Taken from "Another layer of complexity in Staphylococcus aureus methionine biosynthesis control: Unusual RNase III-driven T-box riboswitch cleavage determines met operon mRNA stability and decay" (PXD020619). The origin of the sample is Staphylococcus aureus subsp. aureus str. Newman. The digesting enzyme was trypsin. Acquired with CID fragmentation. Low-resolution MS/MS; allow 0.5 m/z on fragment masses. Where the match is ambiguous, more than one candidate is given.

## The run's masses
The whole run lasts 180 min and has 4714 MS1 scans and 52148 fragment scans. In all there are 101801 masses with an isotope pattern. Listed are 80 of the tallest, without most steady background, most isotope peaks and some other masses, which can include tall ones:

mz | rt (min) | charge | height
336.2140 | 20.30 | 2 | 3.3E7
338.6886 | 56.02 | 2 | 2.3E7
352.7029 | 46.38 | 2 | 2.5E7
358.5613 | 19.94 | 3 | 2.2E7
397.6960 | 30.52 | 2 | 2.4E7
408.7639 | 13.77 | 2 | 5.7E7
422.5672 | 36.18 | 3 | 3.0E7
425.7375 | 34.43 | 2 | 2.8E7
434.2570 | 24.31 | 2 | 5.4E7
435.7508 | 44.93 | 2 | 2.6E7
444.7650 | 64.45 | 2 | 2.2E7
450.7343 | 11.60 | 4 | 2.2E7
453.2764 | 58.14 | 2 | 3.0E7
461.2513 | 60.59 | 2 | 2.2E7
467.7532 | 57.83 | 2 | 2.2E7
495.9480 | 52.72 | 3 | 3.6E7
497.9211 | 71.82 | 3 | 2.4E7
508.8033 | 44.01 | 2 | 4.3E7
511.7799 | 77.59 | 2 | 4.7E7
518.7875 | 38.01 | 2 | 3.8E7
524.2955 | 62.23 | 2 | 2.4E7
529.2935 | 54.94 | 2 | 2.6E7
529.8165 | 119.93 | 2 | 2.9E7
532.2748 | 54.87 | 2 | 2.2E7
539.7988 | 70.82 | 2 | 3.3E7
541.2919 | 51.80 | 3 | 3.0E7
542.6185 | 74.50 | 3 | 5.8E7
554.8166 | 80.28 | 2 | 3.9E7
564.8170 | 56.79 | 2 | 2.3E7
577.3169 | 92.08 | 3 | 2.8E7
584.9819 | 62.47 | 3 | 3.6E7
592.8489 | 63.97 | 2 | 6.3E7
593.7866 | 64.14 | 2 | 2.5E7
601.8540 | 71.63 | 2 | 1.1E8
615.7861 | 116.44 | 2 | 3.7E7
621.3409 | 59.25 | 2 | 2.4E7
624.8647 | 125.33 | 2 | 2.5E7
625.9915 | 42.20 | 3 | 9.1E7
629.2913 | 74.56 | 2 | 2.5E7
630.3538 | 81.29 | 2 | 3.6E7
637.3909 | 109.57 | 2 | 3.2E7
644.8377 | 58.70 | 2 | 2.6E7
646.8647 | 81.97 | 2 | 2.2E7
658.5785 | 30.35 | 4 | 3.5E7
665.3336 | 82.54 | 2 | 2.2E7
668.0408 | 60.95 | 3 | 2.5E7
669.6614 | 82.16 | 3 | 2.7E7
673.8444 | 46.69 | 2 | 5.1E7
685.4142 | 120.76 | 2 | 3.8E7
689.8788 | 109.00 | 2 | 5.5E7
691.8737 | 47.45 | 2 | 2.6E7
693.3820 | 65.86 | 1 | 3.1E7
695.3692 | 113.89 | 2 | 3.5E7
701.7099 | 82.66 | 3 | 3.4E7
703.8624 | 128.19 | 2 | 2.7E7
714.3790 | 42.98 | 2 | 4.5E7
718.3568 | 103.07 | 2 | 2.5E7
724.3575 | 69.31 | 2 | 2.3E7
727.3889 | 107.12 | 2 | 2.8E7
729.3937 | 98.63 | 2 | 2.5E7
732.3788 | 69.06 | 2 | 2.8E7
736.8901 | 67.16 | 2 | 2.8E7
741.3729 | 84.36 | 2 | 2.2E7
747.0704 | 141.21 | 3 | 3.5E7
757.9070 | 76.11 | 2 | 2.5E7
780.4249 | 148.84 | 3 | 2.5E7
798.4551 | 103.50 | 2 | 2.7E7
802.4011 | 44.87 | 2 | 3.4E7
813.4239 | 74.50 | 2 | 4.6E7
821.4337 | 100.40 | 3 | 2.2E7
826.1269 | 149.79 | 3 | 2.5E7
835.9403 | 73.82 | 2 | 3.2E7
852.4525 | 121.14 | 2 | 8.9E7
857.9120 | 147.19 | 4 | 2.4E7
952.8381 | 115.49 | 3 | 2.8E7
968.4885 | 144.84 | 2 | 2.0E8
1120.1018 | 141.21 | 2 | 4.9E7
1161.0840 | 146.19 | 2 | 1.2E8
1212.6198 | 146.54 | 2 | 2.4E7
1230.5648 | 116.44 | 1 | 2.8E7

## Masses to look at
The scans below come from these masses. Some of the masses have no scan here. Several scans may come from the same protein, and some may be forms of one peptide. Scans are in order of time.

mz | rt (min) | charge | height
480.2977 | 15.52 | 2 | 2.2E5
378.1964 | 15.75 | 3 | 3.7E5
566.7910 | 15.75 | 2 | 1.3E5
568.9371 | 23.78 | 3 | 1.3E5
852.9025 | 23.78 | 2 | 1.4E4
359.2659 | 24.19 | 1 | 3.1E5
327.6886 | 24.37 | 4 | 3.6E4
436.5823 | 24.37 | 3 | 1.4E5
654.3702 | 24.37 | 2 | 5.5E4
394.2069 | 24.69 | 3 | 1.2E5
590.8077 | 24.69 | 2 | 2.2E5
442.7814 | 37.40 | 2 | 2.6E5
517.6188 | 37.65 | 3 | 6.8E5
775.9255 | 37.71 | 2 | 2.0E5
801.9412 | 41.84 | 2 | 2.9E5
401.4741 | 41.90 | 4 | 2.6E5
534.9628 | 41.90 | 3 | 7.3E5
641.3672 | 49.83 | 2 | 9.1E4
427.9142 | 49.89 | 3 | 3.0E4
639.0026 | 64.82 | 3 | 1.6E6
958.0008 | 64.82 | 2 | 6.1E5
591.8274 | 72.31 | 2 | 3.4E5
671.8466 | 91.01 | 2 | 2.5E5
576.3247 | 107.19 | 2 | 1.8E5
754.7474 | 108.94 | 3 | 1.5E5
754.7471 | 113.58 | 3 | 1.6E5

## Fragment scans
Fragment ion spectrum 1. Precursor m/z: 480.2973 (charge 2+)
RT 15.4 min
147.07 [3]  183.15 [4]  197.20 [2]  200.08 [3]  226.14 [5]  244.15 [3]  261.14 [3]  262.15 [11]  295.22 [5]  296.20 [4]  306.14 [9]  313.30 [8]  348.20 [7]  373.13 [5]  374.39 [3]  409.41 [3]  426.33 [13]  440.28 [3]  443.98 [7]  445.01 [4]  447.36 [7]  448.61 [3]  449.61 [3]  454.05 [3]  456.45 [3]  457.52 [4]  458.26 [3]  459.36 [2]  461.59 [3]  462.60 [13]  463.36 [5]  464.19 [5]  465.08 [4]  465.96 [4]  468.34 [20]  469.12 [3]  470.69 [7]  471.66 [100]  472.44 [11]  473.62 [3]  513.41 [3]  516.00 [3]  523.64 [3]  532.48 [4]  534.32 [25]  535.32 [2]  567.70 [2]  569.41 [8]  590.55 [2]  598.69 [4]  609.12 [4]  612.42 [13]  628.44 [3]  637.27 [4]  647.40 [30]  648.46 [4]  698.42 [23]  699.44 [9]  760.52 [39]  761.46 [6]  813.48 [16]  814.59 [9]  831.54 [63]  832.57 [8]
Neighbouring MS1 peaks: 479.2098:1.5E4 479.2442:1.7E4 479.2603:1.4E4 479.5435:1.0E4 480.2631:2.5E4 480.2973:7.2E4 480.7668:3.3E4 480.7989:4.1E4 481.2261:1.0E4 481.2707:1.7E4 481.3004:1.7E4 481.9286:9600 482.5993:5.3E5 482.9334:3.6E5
Proposed peptide: KAILSVSNK, probability 99%
From: Bifunctional purine biosynthesis protein PurH (purH, A6QFT1)
Explained peaks: 471.66 p-H2O^2 | 831.54 y8 | 760.52 y7 | 647.40 y6 | 534.32 y5 | 813.48 b8 | 426.33 b4 | 612.42 b6 | 814.59 b8 iso1 | 313.30 b3 | 832.57 y8 iso1 | 348.20 y3 | 447.36 y4 | 761.46 y7 iso1 | 295.22 b3-H2O | 183.15 b2-NH3 | 648.46 y6 iso1 | 261.14 y2 | 513.41 b5 | 147.07 y1 | 409.41 b4-NH3 | 200.08 b2 | 244.15 y2-NH3 | 535.32 y5 iso1

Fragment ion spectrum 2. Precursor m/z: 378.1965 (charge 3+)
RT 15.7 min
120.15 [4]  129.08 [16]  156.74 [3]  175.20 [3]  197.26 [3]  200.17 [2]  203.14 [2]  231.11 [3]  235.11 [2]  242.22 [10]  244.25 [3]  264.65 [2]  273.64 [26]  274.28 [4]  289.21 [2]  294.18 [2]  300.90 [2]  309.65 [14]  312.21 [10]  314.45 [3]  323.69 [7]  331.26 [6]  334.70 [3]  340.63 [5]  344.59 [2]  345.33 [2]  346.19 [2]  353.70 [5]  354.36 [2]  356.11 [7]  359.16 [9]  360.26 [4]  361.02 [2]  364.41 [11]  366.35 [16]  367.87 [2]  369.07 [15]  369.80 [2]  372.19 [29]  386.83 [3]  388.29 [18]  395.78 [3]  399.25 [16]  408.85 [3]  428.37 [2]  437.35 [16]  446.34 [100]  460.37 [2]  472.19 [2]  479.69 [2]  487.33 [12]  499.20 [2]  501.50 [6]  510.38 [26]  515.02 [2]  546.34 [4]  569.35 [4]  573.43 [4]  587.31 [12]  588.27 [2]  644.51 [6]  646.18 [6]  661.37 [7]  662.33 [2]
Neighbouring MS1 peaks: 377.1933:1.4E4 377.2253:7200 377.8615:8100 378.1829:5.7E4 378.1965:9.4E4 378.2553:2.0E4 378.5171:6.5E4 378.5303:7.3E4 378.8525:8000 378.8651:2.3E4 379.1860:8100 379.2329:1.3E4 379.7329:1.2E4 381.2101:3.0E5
Proposed peptide: LKTEDFSHR, probability 99%
From: DUF5067 domain-containing protein (NWMN_0753, A0A0H3K6U8)
Explained peaks: 446.34 y7^2 | 372.19 p-H2O^3 | 510.38 y8^2 | 273.64 y4^2 | 399.25 y3 | 437.35 y7-H2O^2 | 587.31 b5 | 312.21 y2 | 242.22 b2 | 359.16 b6-NH3^2 or b6-H2O^2 | 661.37 y5 | 331.26 y5^2 | 546.34 y4 | 569.35 b5-H2O | 120.15 Imm-F | 175.20 y1 | 395.78 y6^2 | 588.27 b5 iso1 | 662.33 y5 iso1

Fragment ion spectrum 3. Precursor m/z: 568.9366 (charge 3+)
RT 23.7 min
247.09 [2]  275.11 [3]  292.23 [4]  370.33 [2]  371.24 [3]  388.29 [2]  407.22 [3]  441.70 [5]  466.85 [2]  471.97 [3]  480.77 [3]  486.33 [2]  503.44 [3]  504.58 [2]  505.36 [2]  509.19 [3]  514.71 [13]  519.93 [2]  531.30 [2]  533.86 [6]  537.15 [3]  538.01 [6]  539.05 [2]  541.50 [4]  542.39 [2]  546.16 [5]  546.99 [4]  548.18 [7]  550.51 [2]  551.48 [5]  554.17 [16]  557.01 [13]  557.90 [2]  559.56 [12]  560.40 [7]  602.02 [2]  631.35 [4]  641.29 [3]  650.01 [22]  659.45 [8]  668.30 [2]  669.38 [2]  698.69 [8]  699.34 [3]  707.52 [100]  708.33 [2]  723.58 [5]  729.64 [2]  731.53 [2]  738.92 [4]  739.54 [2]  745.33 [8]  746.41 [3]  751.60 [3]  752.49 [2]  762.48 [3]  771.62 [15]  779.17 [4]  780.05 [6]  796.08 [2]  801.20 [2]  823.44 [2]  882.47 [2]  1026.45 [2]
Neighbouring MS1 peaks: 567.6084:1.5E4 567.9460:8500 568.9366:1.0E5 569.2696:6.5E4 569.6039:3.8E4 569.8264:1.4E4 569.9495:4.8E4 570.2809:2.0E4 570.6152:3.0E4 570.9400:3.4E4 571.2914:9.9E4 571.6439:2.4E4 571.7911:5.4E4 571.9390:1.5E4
Proposed peptide: YKDWTEHNQDQIK, probability 99%
From: DUF5067 domain-containing protein (NWMN_0753, A0A0H3K6U8)
Explained peaks: 707.52 y11^2 | 650.01 y10^2 | 771.62 y12^2 | 557.01 y9^2 | 698.69 y11-H2O^2 or y11-NH3^2 | 745.33 y6 | 659.45 b10^2 | 780.05 b12^2 | 441.70 y7^2 | 292.23 b2 | 631.35 y5 | 407.22 b3 | 275.11 b2-NH3 | 480.77 b7^2 | 746.41 y6 iso1 | 823.44 b6 | 882.47 y7 | 602.02 b9^2

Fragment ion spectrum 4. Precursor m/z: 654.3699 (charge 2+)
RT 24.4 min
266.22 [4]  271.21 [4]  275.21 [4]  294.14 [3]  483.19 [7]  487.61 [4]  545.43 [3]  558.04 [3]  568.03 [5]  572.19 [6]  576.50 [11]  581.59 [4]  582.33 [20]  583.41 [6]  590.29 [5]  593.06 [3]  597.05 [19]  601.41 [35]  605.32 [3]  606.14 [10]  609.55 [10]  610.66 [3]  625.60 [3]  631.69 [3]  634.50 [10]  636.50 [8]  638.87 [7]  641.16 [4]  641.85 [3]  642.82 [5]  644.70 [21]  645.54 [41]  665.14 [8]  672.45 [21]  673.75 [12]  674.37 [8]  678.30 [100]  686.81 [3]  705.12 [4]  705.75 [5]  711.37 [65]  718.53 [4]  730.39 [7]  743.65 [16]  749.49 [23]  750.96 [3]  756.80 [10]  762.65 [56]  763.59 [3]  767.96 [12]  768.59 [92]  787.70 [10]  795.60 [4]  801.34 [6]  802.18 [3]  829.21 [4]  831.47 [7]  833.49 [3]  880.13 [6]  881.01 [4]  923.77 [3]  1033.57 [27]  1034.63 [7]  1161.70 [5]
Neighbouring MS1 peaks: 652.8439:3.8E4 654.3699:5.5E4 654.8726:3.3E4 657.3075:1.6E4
Proposed peptide: LRDGYLLSDKK, probability 90%
From: DUF5067 domain-containing protein (NWMN_0753, A0A0H3K6U8)
Explained peaks: 645.54 p-H2O^2 | 1033.57 b9 | 1034.63 b9 iso1 | 831.47 b7 | 1161.70 b10 | 590.29 y5 | 275.21 y2 | 718.53 b6 | 605.32 b5

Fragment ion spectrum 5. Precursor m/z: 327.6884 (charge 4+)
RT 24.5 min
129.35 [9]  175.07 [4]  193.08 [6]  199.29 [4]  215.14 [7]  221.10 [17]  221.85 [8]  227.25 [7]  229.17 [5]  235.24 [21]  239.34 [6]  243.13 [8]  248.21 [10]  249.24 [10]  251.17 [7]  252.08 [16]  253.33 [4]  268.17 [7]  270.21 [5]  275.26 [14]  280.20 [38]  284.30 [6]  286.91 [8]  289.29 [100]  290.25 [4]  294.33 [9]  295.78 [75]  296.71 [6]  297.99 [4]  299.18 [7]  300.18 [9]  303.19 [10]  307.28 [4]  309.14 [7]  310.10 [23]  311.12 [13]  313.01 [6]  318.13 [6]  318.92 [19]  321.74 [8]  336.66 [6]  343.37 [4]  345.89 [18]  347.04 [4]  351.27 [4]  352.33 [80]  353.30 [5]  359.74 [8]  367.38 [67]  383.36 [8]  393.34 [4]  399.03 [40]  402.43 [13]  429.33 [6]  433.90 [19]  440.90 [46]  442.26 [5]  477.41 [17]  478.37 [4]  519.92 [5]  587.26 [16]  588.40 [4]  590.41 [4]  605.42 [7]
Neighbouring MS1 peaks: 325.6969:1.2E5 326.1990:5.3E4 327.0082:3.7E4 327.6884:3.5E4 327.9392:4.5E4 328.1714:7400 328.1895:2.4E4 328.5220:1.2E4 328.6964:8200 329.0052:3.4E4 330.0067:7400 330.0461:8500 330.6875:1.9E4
The same neutral mass as scan 4, in a different charge state and at about the same time. Recurring here: scan 4's b5, y2 and y5.
Proposed peptide: LRDGYLLSDKK, probability 99%
From: DUF5067 domain-containing protein (NWMN_0753, A0A0H3K6U8)
Explained peaks: 352.33 y6^2 | 295.78 y5^2 | 399.03 y10^3 | 433.90 y7^2 | 477.41 y4 | 252.08 b2-H2O | 587.26 b5-H2O | 275.26 y2 | 303.19 b5^2 | 294.33 b5-H2O^2 | 359.74 b6^2 | 605.42 b5 | 442.26 b4 | 270.21 b2 | 478.37 y4 iso1 | 590.41 y5 | 588.40 b5-H2O iso1

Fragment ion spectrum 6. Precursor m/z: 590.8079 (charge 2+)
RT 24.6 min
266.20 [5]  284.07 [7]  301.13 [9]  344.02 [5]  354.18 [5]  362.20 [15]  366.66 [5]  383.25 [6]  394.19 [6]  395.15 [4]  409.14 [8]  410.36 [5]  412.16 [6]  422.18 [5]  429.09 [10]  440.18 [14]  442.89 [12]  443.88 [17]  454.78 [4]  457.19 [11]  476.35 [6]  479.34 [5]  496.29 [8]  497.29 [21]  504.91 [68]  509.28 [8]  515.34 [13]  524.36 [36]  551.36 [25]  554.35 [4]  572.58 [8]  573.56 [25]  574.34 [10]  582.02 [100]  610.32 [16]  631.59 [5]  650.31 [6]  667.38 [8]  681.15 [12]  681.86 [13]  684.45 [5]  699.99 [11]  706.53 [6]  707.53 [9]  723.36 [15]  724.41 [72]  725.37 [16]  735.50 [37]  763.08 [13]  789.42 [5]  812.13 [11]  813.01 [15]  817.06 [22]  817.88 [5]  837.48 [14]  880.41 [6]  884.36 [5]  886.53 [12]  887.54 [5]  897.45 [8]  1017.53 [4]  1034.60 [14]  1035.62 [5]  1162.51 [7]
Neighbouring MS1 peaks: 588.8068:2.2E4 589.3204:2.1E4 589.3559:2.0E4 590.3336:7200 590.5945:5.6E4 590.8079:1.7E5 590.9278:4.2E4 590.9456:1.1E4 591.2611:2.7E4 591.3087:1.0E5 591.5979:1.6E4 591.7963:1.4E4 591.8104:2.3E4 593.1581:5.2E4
Proposed peptide: GDGNINLNVHK, probability 99%
From: DUF5067 domain-containing protein (NWMN_0753, A0A0H3K6U8)
Explained peaks: 582.02 p-H2O^2 | 724.41 y6 | 504.91 y9^2 | 497.29 y4 | 725.37 y6 iso1 | 610.32 y5 | 1034.60 b10 | 837.48 y7 | 440.18 b5-NH3 | 457.19 b5 | 667.38 b7-NH3 | 897.45 b9 | 284.07 y2 | 383.25 y3 | 476.35 y8^2 | 880.41 b9-NH3 | 1035.62 b10 iso1 | 479.34 y4-H2O | 344.02 b4 | 266.20 y2-H2O | 684.45 b7 | 1017.53 b10-NH3

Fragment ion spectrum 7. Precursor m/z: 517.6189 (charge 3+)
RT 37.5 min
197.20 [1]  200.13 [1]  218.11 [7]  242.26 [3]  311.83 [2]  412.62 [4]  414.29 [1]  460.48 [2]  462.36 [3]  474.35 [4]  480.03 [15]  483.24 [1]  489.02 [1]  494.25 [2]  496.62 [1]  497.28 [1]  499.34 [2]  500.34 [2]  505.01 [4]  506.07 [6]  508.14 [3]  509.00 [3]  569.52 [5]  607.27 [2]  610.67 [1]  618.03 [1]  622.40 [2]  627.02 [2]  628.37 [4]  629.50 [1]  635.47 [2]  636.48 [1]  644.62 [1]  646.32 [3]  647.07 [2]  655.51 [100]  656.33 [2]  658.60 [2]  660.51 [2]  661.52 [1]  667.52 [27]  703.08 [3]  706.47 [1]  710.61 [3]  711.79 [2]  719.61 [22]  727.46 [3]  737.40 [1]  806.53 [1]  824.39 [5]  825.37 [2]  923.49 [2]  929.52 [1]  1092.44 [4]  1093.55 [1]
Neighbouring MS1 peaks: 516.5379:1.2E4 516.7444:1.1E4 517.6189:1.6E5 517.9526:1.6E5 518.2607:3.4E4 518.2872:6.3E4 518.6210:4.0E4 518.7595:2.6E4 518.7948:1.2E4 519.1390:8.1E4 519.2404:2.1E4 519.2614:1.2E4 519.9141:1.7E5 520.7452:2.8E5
Proposed peptide: IKGDTIVSDKFEAK, probability 99%
From: DUF5067 domain-containing protein (NWMN_0753, A0A0H3K6U8)
Explained peaks: 655.51 y12^2 | 667.52 b12^2 | 719.61 y13^2 | 480.03 y13^3 | 218.11 y2 | 824.39 y7 | 569.52 y10^2 | 628.37 b6 | 703.08 b13^2 | 727.46 b7 | 462.36 y8^2 | 242.26 b2 | 646.32 y12-H2O^2 | 923.49 y8 | 627.02 y11^2 | 494.25 y4 | 825.37 y7 iso1 | 629.50 b6 iso1 | 929.52 b9

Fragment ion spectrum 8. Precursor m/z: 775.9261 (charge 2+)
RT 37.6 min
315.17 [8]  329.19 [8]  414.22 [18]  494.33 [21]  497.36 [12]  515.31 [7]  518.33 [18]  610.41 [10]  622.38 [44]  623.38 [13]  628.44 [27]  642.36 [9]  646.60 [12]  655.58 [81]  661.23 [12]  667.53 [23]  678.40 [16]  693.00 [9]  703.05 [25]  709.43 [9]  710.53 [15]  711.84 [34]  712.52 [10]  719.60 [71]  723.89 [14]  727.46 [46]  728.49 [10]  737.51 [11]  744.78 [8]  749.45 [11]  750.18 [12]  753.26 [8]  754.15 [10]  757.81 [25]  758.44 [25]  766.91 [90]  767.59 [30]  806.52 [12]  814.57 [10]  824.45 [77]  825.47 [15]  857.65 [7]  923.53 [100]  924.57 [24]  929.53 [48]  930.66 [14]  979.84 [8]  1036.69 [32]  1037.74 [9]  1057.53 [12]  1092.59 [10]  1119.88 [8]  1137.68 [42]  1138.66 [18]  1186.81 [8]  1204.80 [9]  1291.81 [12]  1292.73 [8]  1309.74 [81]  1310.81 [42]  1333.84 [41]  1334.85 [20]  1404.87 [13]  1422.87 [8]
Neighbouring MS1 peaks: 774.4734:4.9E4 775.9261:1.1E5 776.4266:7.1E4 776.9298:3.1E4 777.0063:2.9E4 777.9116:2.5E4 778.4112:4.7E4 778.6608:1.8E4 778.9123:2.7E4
Same neutral mass as scan 7, in a different charge state and at about the same time. Recurring here: scan 7's b9, b12^2, b13^2, y4, y7, y8, y12^2 and y13^2.
Proposed peptide: IKGDTIVSDKFEAK, probability 99%
From: DUF5067 domain-containing protein (NWMN_0753, A0A0H3K6U8)
Explained peaks: 923.53 y8 | 766.91 p-H2O^2 | 655.58 y12^2 | 1309.74 y12 | 824.45 y7 | 719.60 y13^2 | 929.53 b9 | 727.46 b7 | 622.38 y5 | 1310.81 y12 iso1 | 1137.68 y10 | 1333.84 b12 | 1036.69 y9 | 628.44 b6 | 703.05 b13^2 | 924.57 y8 iso1 | 667.53 b12^2 | 494.33 y4 | 1334.85 b12 iso1 | 1138.66 y10 iso1 | 414.22 b4 | 825.47 y7 iso1 | 710.53 b7-NH3 or y13-H2O^2 | 930.66 b9 iso1 | 623.38 y5 iso1 | 1404.87 b13 | 1057.53 b10 | 497.36 b5-H2O | 737.51 y6 | 610.41 b6-H2O | 728.49 b7 iso1 | 814.57 b8 | 709.43 b7-H2O | 1037.74 y9 iso1 | 1204.80 b11 | 329.19 y3-H2O | 515.31 b5

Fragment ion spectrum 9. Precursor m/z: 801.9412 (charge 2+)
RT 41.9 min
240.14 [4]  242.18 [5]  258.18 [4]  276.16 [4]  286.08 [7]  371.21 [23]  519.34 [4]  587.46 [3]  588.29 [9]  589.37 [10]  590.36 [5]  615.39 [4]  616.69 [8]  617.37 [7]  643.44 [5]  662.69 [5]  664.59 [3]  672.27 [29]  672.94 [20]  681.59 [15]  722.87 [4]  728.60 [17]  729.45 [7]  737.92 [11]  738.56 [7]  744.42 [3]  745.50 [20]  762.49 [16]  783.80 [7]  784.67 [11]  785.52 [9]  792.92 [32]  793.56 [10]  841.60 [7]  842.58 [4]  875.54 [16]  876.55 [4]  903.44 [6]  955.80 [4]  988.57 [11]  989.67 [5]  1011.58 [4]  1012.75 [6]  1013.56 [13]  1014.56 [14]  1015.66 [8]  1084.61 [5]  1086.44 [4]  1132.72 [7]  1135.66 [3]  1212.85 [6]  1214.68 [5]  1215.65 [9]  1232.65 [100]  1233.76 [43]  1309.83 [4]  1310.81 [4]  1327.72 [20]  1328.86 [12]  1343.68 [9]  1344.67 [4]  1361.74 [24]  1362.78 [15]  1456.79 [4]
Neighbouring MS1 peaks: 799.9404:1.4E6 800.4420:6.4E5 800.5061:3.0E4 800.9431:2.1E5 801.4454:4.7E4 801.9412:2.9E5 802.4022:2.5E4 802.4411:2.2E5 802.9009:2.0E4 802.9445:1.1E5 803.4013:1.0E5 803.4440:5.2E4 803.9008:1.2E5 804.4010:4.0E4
Proposed peptide: IKEPFIINEKDEK, probability 99%
From: DUF5067 domain-containing protein (NWMN_0753, A0A0H3K6U8)
Explained peaks: 1232.65 y10 | 1233.76 y10 iso1 | 792.92 p-H2O^2 | 1361.74 y11 | 371.21 b3 | 1327.72 b11 | 745.50 y12^2 | 728.60 b6 | 762.49 y6 | 875.54 y7 | 681.59 y11^2 | 1362.78 y11 iso1 | 1328.86 b11 iso1 | 988.57 y8 | 1215.65 y10-NH3 | 1343.68 y11-H2O | 841.60 b7 | 729.45 b6 iso1 | 1212.85 b10 | 1214.68 y10-H2O | 242.18 b2 | 1084.61 b9 | 989.67 y8 iso1 | 1310.81 b11-NH3 | 1309.83 b11-H2O | 519.34 y4 | 1456.79 b12 | 276.16 y2 | 876.55 y7 iso1 | 842.58 b7 iso1 | 615.39 b5 | 258.18 y2-H2O | 587.46 a5 | 1135.66 y9 | 744.42 y6-H2O

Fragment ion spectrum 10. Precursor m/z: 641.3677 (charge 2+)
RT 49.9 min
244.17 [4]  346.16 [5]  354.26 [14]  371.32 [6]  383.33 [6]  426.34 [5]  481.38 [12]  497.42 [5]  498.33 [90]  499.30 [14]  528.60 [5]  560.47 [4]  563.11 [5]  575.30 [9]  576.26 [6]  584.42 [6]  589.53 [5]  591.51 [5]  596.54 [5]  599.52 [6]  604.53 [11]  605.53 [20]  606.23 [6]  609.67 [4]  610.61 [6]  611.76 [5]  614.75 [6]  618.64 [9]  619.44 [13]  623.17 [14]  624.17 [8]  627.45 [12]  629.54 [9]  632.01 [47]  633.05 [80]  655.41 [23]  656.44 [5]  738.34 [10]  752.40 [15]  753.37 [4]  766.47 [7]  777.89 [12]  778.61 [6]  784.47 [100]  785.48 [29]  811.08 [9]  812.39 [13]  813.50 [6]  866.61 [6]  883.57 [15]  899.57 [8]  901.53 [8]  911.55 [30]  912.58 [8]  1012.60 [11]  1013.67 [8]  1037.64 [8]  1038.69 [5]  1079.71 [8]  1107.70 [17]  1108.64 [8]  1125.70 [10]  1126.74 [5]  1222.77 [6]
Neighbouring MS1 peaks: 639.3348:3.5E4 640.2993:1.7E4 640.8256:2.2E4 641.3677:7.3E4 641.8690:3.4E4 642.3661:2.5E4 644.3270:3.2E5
Proposed peptide: RILDEANVPVR, probability 99%
From: Bifunctional purine biosynthesis protein PurH (purH, A6QFT1)
Explained peaks: 784.47 y7 | 498.33 b4 | 632.01 p-H2O^2 | 911.55 b8 | 785.48 y7 iso1 | 655.41 y6 | 1107.70 b10 | 883.57 a8 | 499.30 b4 iso1 | 354.26 y3-NH3 | 812.39 b7 | 481.38 b4-NH3 | 627.45 b5 | 1012.60 y9 | 1125.70 y10 | 912.58 b8 iso1 | 899.57 y8 | 1079.71 a10 | 1013.67 y9 iso1 | 766.47 y7-H2O | 813.50 b7 iso1 | 584.42 y5 | 371.32 y3 | 383.33 b3 | 1126.74 y10 iso1 | 656.44 y6 iso1

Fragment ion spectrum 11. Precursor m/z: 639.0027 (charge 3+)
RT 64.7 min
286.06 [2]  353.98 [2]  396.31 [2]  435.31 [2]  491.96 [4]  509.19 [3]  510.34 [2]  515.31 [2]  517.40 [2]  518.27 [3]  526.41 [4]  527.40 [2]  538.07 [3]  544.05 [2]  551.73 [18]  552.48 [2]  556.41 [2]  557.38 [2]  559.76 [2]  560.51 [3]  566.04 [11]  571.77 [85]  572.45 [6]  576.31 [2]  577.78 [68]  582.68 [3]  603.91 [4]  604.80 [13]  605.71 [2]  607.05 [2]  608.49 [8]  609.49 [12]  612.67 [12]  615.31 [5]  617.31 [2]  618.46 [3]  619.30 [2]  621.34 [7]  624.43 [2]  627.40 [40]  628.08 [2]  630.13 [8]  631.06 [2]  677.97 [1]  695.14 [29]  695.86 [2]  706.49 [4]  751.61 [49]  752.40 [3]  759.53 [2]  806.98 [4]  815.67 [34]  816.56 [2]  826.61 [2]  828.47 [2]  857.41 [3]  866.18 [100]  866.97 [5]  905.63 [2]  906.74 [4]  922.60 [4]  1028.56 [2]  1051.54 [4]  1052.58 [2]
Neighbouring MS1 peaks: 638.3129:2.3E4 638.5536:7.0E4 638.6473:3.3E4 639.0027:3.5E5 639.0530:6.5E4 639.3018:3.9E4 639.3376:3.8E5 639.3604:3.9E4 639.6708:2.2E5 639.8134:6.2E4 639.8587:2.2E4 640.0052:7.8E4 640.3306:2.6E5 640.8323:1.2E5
Proposed peptide: ALTQLNYELYSTGGTKR, probability 99%
From: Bifunctional purine biosynthesis protein PurH (purH, A6QFT1)
Explained peaks: 866.18 y15^2 | 577.78 y15^3 | 751.61 y13^2 | 815.67 y14^2 | 695.14 y12^2 | 609.49 y16-H2O^3 | 922.60 y16^2 | 706.49 y7 | 491.96 y9^2 | 518.27 y5 | 396.31 b4-H2O | 556.41 y10^2 | 435.31 y8^2 | 1028.56 b9-H2O

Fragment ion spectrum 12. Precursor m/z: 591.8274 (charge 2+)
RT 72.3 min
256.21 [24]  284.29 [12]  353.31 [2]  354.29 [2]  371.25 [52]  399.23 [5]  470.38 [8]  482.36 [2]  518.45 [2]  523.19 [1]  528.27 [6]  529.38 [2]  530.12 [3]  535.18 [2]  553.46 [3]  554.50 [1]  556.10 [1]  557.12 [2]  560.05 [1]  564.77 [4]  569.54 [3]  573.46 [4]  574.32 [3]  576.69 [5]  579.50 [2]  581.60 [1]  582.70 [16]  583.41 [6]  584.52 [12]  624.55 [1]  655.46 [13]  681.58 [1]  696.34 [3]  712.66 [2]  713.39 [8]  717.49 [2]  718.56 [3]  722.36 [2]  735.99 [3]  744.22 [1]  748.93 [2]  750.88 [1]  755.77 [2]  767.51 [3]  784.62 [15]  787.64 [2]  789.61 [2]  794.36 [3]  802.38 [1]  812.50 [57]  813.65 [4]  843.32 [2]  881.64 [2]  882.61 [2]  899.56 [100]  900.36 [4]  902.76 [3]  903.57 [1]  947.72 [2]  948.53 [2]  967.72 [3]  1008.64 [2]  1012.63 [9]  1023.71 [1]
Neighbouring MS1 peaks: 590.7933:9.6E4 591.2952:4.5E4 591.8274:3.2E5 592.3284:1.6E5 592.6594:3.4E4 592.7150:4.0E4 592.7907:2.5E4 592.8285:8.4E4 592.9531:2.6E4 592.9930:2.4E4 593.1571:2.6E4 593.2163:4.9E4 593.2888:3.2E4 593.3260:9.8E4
Relative to scan 10, the neutral mass is about 99.08 Da lighter. Recurring here: scan 10's y5, y6, y7, y8 and y9. Moved by the same mass: that scan's b3 to 284.29 (b2 here), b4 to 399.23 (b3 here), b5 to 528.27 (b4 here), b7 to 713.39 (b6 here), b8 to 812.50 (b7 here).
Proposed peptide: [+57.0215]-ILDEANVPVR, probability 70%; alternatively none of these, probability 30%
From: Bifunctional purine biosynthesis protein PurH (purH, A6QFT1), if the peptide is right
Explained peaks: 899.56 y8 | 812.50 b7 | 371.25 a3 or y3 | 256.21 y2-H2O or a2 | 582.70 p-H2O^2 | 784.62 y7 | 655.46 y6 | 584.52 y5 | 284.29 b2 | 1012.63 y9 | 470.38 y4 | 713.39 b6 | 528.27 b4 | 399.23 b3 | 813.65 b7 iso1 | 696.34 b6-NH3 | 767.51 y7-NH3 | 354.29 y3-NH3 | 529.38 b4 iso1 | 1008.64 b9

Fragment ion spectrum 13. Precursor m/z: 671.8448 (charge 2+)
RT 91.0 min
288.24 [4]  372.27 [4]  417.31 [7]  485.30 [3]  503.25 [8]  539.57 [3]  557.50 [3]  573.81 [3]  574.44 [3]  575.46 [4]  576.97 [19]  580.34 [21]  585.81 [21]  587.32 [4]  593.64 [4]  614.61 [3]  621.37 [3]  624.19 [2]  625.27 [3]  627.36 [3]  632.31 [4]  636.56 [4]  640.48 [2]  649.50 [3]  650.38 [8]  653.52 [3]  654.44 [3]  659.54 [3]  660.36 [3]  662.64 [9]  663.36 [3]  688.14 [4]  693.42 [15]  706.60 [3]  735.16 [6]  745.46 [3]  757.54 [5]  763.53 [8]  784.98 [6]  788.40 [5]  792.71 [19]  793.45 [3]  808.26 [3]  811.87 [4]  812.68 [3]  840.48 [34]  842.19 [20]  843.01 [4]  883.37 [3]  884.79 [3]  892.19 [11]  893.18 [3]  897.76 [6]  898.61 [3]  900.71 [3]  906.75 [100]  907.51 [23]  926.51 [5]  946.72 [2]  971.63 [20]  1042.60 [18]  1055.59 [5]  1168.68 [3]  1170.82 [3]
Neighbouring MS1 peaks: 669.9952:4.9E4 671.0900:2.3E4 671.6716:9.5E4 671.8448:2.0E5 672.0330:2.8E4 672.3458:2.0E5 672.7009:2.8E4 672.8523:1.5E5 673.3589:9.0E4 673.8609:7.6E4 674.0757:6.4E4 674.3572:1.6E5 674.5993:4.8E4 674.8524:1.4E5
Proposed peptide: TAQAMFIYELR, probability 50%; alternatively TAQAMFIYEIR, probability 50%
From: DUF5067 domain-containing protein (NWMN_0753, A0A0H3K6U8)
Explained peaks (top candidate): 840.48 y6 | 585.81 y9^2 | 580.34 y4 | 971.63 y7 | 576.97 y9-H2O^2 | 1042.60 y8 | 693.42 y5 | 662.64 p-H2O^2 | 650.38 b6 | 763.53 b7 | 503.25 b5 | 417.31 y3 | 1055.59 b9 | 926.51 b8 | 372.27 b4 | 288.24 y2 | 632.31 b6-H2O | 485.30 b5-H2O | 1168.68 b10 | 621.37 y10^2 | 745.46 b7-H2O

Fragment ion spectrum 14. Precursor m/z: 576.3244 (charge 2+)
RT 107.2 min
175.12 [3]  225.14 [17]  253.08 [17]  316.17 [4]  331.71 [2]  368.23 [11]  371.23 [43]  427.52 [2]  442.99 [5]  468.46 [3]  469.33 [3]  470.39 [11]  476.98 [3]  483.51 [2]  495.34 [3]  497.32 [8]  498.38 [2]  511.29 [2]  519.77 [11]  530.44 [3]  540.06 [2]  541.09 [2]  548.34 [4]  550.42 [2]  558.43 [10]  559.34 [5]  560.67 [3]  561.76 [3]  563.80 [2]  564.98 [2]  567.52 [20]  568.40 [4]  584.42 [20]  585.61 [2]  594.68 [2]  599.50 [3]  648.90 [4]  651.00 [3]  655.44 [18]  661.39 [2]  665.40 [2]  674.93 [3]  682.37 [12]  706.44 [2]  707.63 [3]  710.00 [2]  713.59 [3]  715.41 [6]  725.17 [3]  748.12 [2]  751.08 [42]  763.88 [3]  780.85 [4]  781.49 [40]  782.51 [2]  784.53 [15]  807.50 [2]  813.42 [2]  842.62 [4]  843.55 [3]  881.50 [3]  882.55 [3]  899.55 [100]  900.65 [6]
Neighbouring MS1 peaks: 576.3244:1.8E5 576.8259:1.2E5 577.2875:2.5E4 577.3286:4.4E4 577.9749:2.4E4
Relative to scan 10, the neutral mass is about 130.09 Da lighter. Recurring here: that scan's y3, y5, y6, y7 and y8. Shifted by that mass: that scan's b3 to 253.08 (b2 here), b4 to 368.23 (b3 here), b5 to 497.32 (b4 here), b7 to 682.37 (b6 here), b8 to 781.49 (b7 here).
Proposed peptide: [+26.0157]-ILDEANVPVR, probability 75%; alternatively none of these, probability 25%
From: Bifunctional purine biosynthesis protein PurH (purH, A6QFT1), if the peptide is right
Explained peaks: 899.55 y8 | 371.23 y3 | 781.49 b7 | 584.42 y5 | 567.52 p-H2O^2 | 655.44 y6 | 253.08 b2 | 225.14 a2 | 784.53 y7 | 682.37 b6 | 470.39 y4 | 368.23 b3 | 497.32 b4 | 900.65 y8 iso1 | 882.55 y8-NH3 | 469.33 a4 | 175.12 y1 | 881.50 y8-H2O | 498.38 b4 iso1 | 550.42 b5-H2O | 665.40 b6-NH3 | 585.61 y5 iso1 | 782.51 b7 iso1

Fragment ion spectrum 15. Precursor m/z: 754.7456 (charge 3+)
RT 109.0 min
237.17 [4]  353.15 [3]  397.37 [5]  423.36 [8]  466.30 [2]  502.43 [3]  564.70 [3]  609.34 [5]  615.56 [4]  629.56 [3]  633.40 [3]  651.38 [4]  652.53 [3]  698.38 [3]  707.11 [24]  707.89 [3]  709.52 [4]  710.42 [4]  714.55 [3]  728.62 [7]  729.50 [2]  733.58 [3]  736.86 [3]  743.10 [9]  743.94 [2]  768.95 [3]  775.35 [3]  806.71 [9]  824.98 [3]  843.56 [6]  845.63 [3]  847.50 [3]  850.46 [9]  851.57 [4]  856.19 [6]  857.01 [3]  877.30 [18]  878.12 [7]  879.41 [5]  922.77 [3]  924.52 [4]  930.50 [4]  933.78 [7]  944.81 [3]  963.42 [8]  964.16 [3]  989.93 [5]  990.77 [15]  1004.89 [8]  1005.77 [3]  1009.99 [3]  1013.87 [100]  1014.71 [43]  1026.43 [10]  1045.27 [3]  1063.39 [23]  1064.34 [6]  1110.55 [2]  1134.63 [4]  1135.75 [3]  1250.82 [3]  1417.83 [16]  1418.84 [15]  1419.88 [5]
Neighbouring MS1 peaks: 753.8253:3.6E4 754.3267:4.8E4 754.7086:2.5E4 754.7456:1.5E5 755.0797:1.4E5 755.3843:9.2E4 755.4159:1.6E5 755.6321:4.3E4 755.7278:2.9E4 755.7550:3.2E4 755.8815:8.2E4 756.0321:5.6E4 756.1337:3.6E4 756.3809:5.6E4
Proposed peptide: HVTTIVH[+57.0215]PADYQEVLTLLR, probability 90%
From: Bifunctional purine biosynthesis protein PurH (purH, A6QFT1)
Explained peaks: 1013.87 y17^2 | 1063.39 y18^2 | 1417.83 y12 | 1418.84 y12 iso1 | 806.71 y13^2 | 963.42 y16^2 | 423.36 b7^2 | 856.19 y14^2 | 843.56 y7 | 651.38 b6 | 615.56 y5 | 237.17 b2 | 924.52 b8-H2O | 1134.63 y9 | 502.43 y4 | 633.40 b6-H2O | 845.63 b7 | 1135.75 y9 iso1 | 714.55 y6

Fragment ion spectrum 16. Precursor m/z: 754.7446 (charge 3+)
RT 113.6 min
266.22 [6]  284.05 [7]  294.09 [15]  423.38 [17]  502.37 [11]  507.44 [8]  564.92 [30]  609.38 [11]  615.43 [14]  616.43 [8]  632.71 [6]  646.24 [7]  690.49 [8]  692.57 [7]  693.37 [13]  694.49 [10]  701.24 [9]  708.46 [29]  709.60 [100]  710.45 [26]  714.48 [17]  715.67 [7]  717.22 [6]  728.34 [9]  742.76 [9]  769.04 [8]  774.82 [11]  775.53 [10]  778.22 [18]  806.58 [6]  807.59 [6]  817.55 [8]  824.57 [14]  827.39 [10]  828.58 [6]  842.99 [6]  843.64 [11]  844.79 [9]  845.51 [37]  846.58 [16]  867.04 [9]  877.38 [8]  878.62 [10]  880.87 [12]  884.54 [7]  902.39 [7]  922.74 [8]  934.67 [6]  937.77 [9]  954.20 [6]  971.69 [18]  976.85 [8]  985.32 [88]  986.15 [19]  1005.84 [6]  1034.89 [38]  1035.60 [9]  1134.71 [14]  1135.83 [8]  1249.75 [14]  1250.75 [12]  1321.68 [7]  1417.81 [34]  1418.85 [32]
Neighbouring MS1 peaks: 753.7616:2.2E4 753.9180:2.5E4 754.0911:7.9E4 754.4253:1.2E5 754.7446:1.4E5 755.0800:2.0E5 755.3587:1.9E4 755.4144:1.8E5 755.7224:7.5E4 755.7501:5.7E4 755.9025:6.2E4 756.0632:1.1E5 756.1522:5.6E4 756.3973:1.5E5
Same precursor as scan 15, but 5 min later. A modification may sit on another residue here, which would move the fragments between the two sites. Shared peaks include that scan's b7, b7^2, y4, y5, y6, y7, y9 and y12.
Proposed peptide: H[+57.0215]VTTIVHPADYQEVLTLLR, probability 60%; alternatively [+57.0215]-HVTTIVHPADYQEVLTLLR, probability 30%; alternatively none of these, probability 10%
From: Bifunctional purine biosynthesis protein PurH (purH, A6QFT1)
Explained peaks (top candidate): 709.60 y12^2 | 985.32 y17^2 | 1034.89 y18^2 | 845.51 b7 | 1417.81 y12 | 1418.85 y12 iso1 | 564.92 b10^2 | 708.46 b6 | 971.69 y8 | 778.22 y13^2 | 423.38 b7^2 | 714.48 y6 | 846.58 b7 iso1 | 294.09 b2 | 824.57 b14^2 | 1134.71 y9 | 1249.75 y10 | 615.43 y5 | 1250.75 y10 iso1 | 880.87 b15^2 | 843.64 y7 | 609.38 b5 | 502.37 y4 | 774.82 b13^2 | 827.39 y14^2 or b7-H2O | 1035.60 b18-H2O^2 | 507.44 b9^2 | 817.55 a7 | 769.04 y13-H2O^2 | 690.49 b6-H2O | 922.74 b16-H2O^2 | 1135.83 y9 iso1 | 715.67 y6 iso1 | 646.24 b11^2 | 266.22 a2 | 934.67 y16^2

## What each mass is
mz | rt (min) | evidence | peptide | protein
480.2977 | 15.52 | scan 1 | KAILSVSNK | purH
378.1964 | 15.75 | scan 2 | LKTEDFSHR | DUF5067 domain-containing protein (A0A0H3K6U8)
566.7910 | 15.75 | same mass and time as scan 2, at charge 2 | LKTEDFSHR | DUF5067 domain-containing protein (A0A0H3K6U8)
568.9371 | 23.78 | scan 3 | YKDWTEHNQDQIK | DUF5067 domain-containing protein (A0A0H3K6U8)
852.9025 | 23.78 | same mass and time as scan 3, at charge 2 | YKDWTEHNQDQIK | DUF5067 domain-containing protein (A0A0H3K6U8)
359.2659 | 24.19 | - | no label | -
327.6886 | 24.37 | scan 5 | LRDGYLLSDKK | DUF5067 domain-containing protein (A0A0H3K6U8)
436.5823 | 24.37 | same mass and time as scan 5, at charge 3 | LRDGYLLSDKK | DUF5067 domain-containing protein (A0A0H3K6U8)
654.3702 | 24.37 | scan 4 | LRDGYLLSDKK | DUF5067 domain-containing protein (A0A0H3K6U8)
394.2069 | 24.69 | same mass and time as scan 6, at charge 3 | GDGNINLNVHK | DUF5067 domain-containing protein (A0A0H3K6U8)
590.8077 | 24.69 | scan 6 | GDGNINLNVHK | DUF5067 domain-containing protein (A0A0H3K6U8)
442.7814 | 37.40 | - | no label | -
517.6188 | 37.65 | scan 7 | IKGDTIVSDKFEAK | DUF5067 domain-containing protein (A0A0H3K6U8)
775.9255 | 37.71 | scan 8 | IKGDTIVSDKFEAK | DUF5067 domain-containing protein (A0A0H3K6U8)
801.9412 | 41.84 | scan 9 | IKEPFIINEKDEK | DUF5067 domain-containing protein (A0A0H3K6U8)
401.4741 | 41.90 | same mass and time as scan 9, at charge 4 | IKEPFIINEKDEK | DUF5067 domain-containing protein (A0A0H3K6U8)
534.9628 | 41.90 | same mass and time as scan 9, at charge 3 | IKEPFIINEKDEK | DUF5067 domain-containing protein (A0A0H3K6U8)
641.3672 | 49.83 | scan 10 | RILDEANVPVR | purH
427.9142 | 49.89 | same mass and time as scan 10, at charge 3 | RILDEANVPVR | purH
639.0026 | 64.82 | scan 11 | ALTQLNYELYSTGGTKR | purH
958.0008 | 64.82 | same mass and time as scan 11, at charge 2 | ALTQLNYELYSTGGTKR | purH
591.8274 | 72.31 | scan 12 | [+57.0215]-ILDEANVPVR (uncertain) | purH, if the peptide is right
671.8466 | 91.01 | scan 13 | TAQAMFIYELR (I or L uncertain) | DUF5067 domain-containing protein (A0A0H3K6U8)
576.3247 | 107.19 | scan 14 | [+26.0157]-ILDEANVPVR (uncertain) | purH, if the peptide is right
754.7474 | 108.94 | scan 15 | HVTTIVH[+57.0215]PADYQEVLTLLR | purH
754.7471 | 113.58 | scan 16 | H[+57.0215]VTTIVHPADYQEVLTLLR (site uncertain) | purH

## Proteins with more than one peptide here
- Scans 1, 10, 11, 15 and 16: 4 peptides of Bifunctional purine biosynthesis protein PurH (purH, A6QFT1). These scans cover residues 3-11, 20-46 and 139-157 of its 492 residues. Scans 12 and 14 may belong here too.
- Scans 2, 3, 4, 5, 6, 7, 8, 9 and 13: 7 peptides of DUF5067 domain-containing protein (NWMN_0753, A0A0H3K6U8). These scans cover residues 59-85, 127-150, 154-175 and 192-200 of its 242 residues.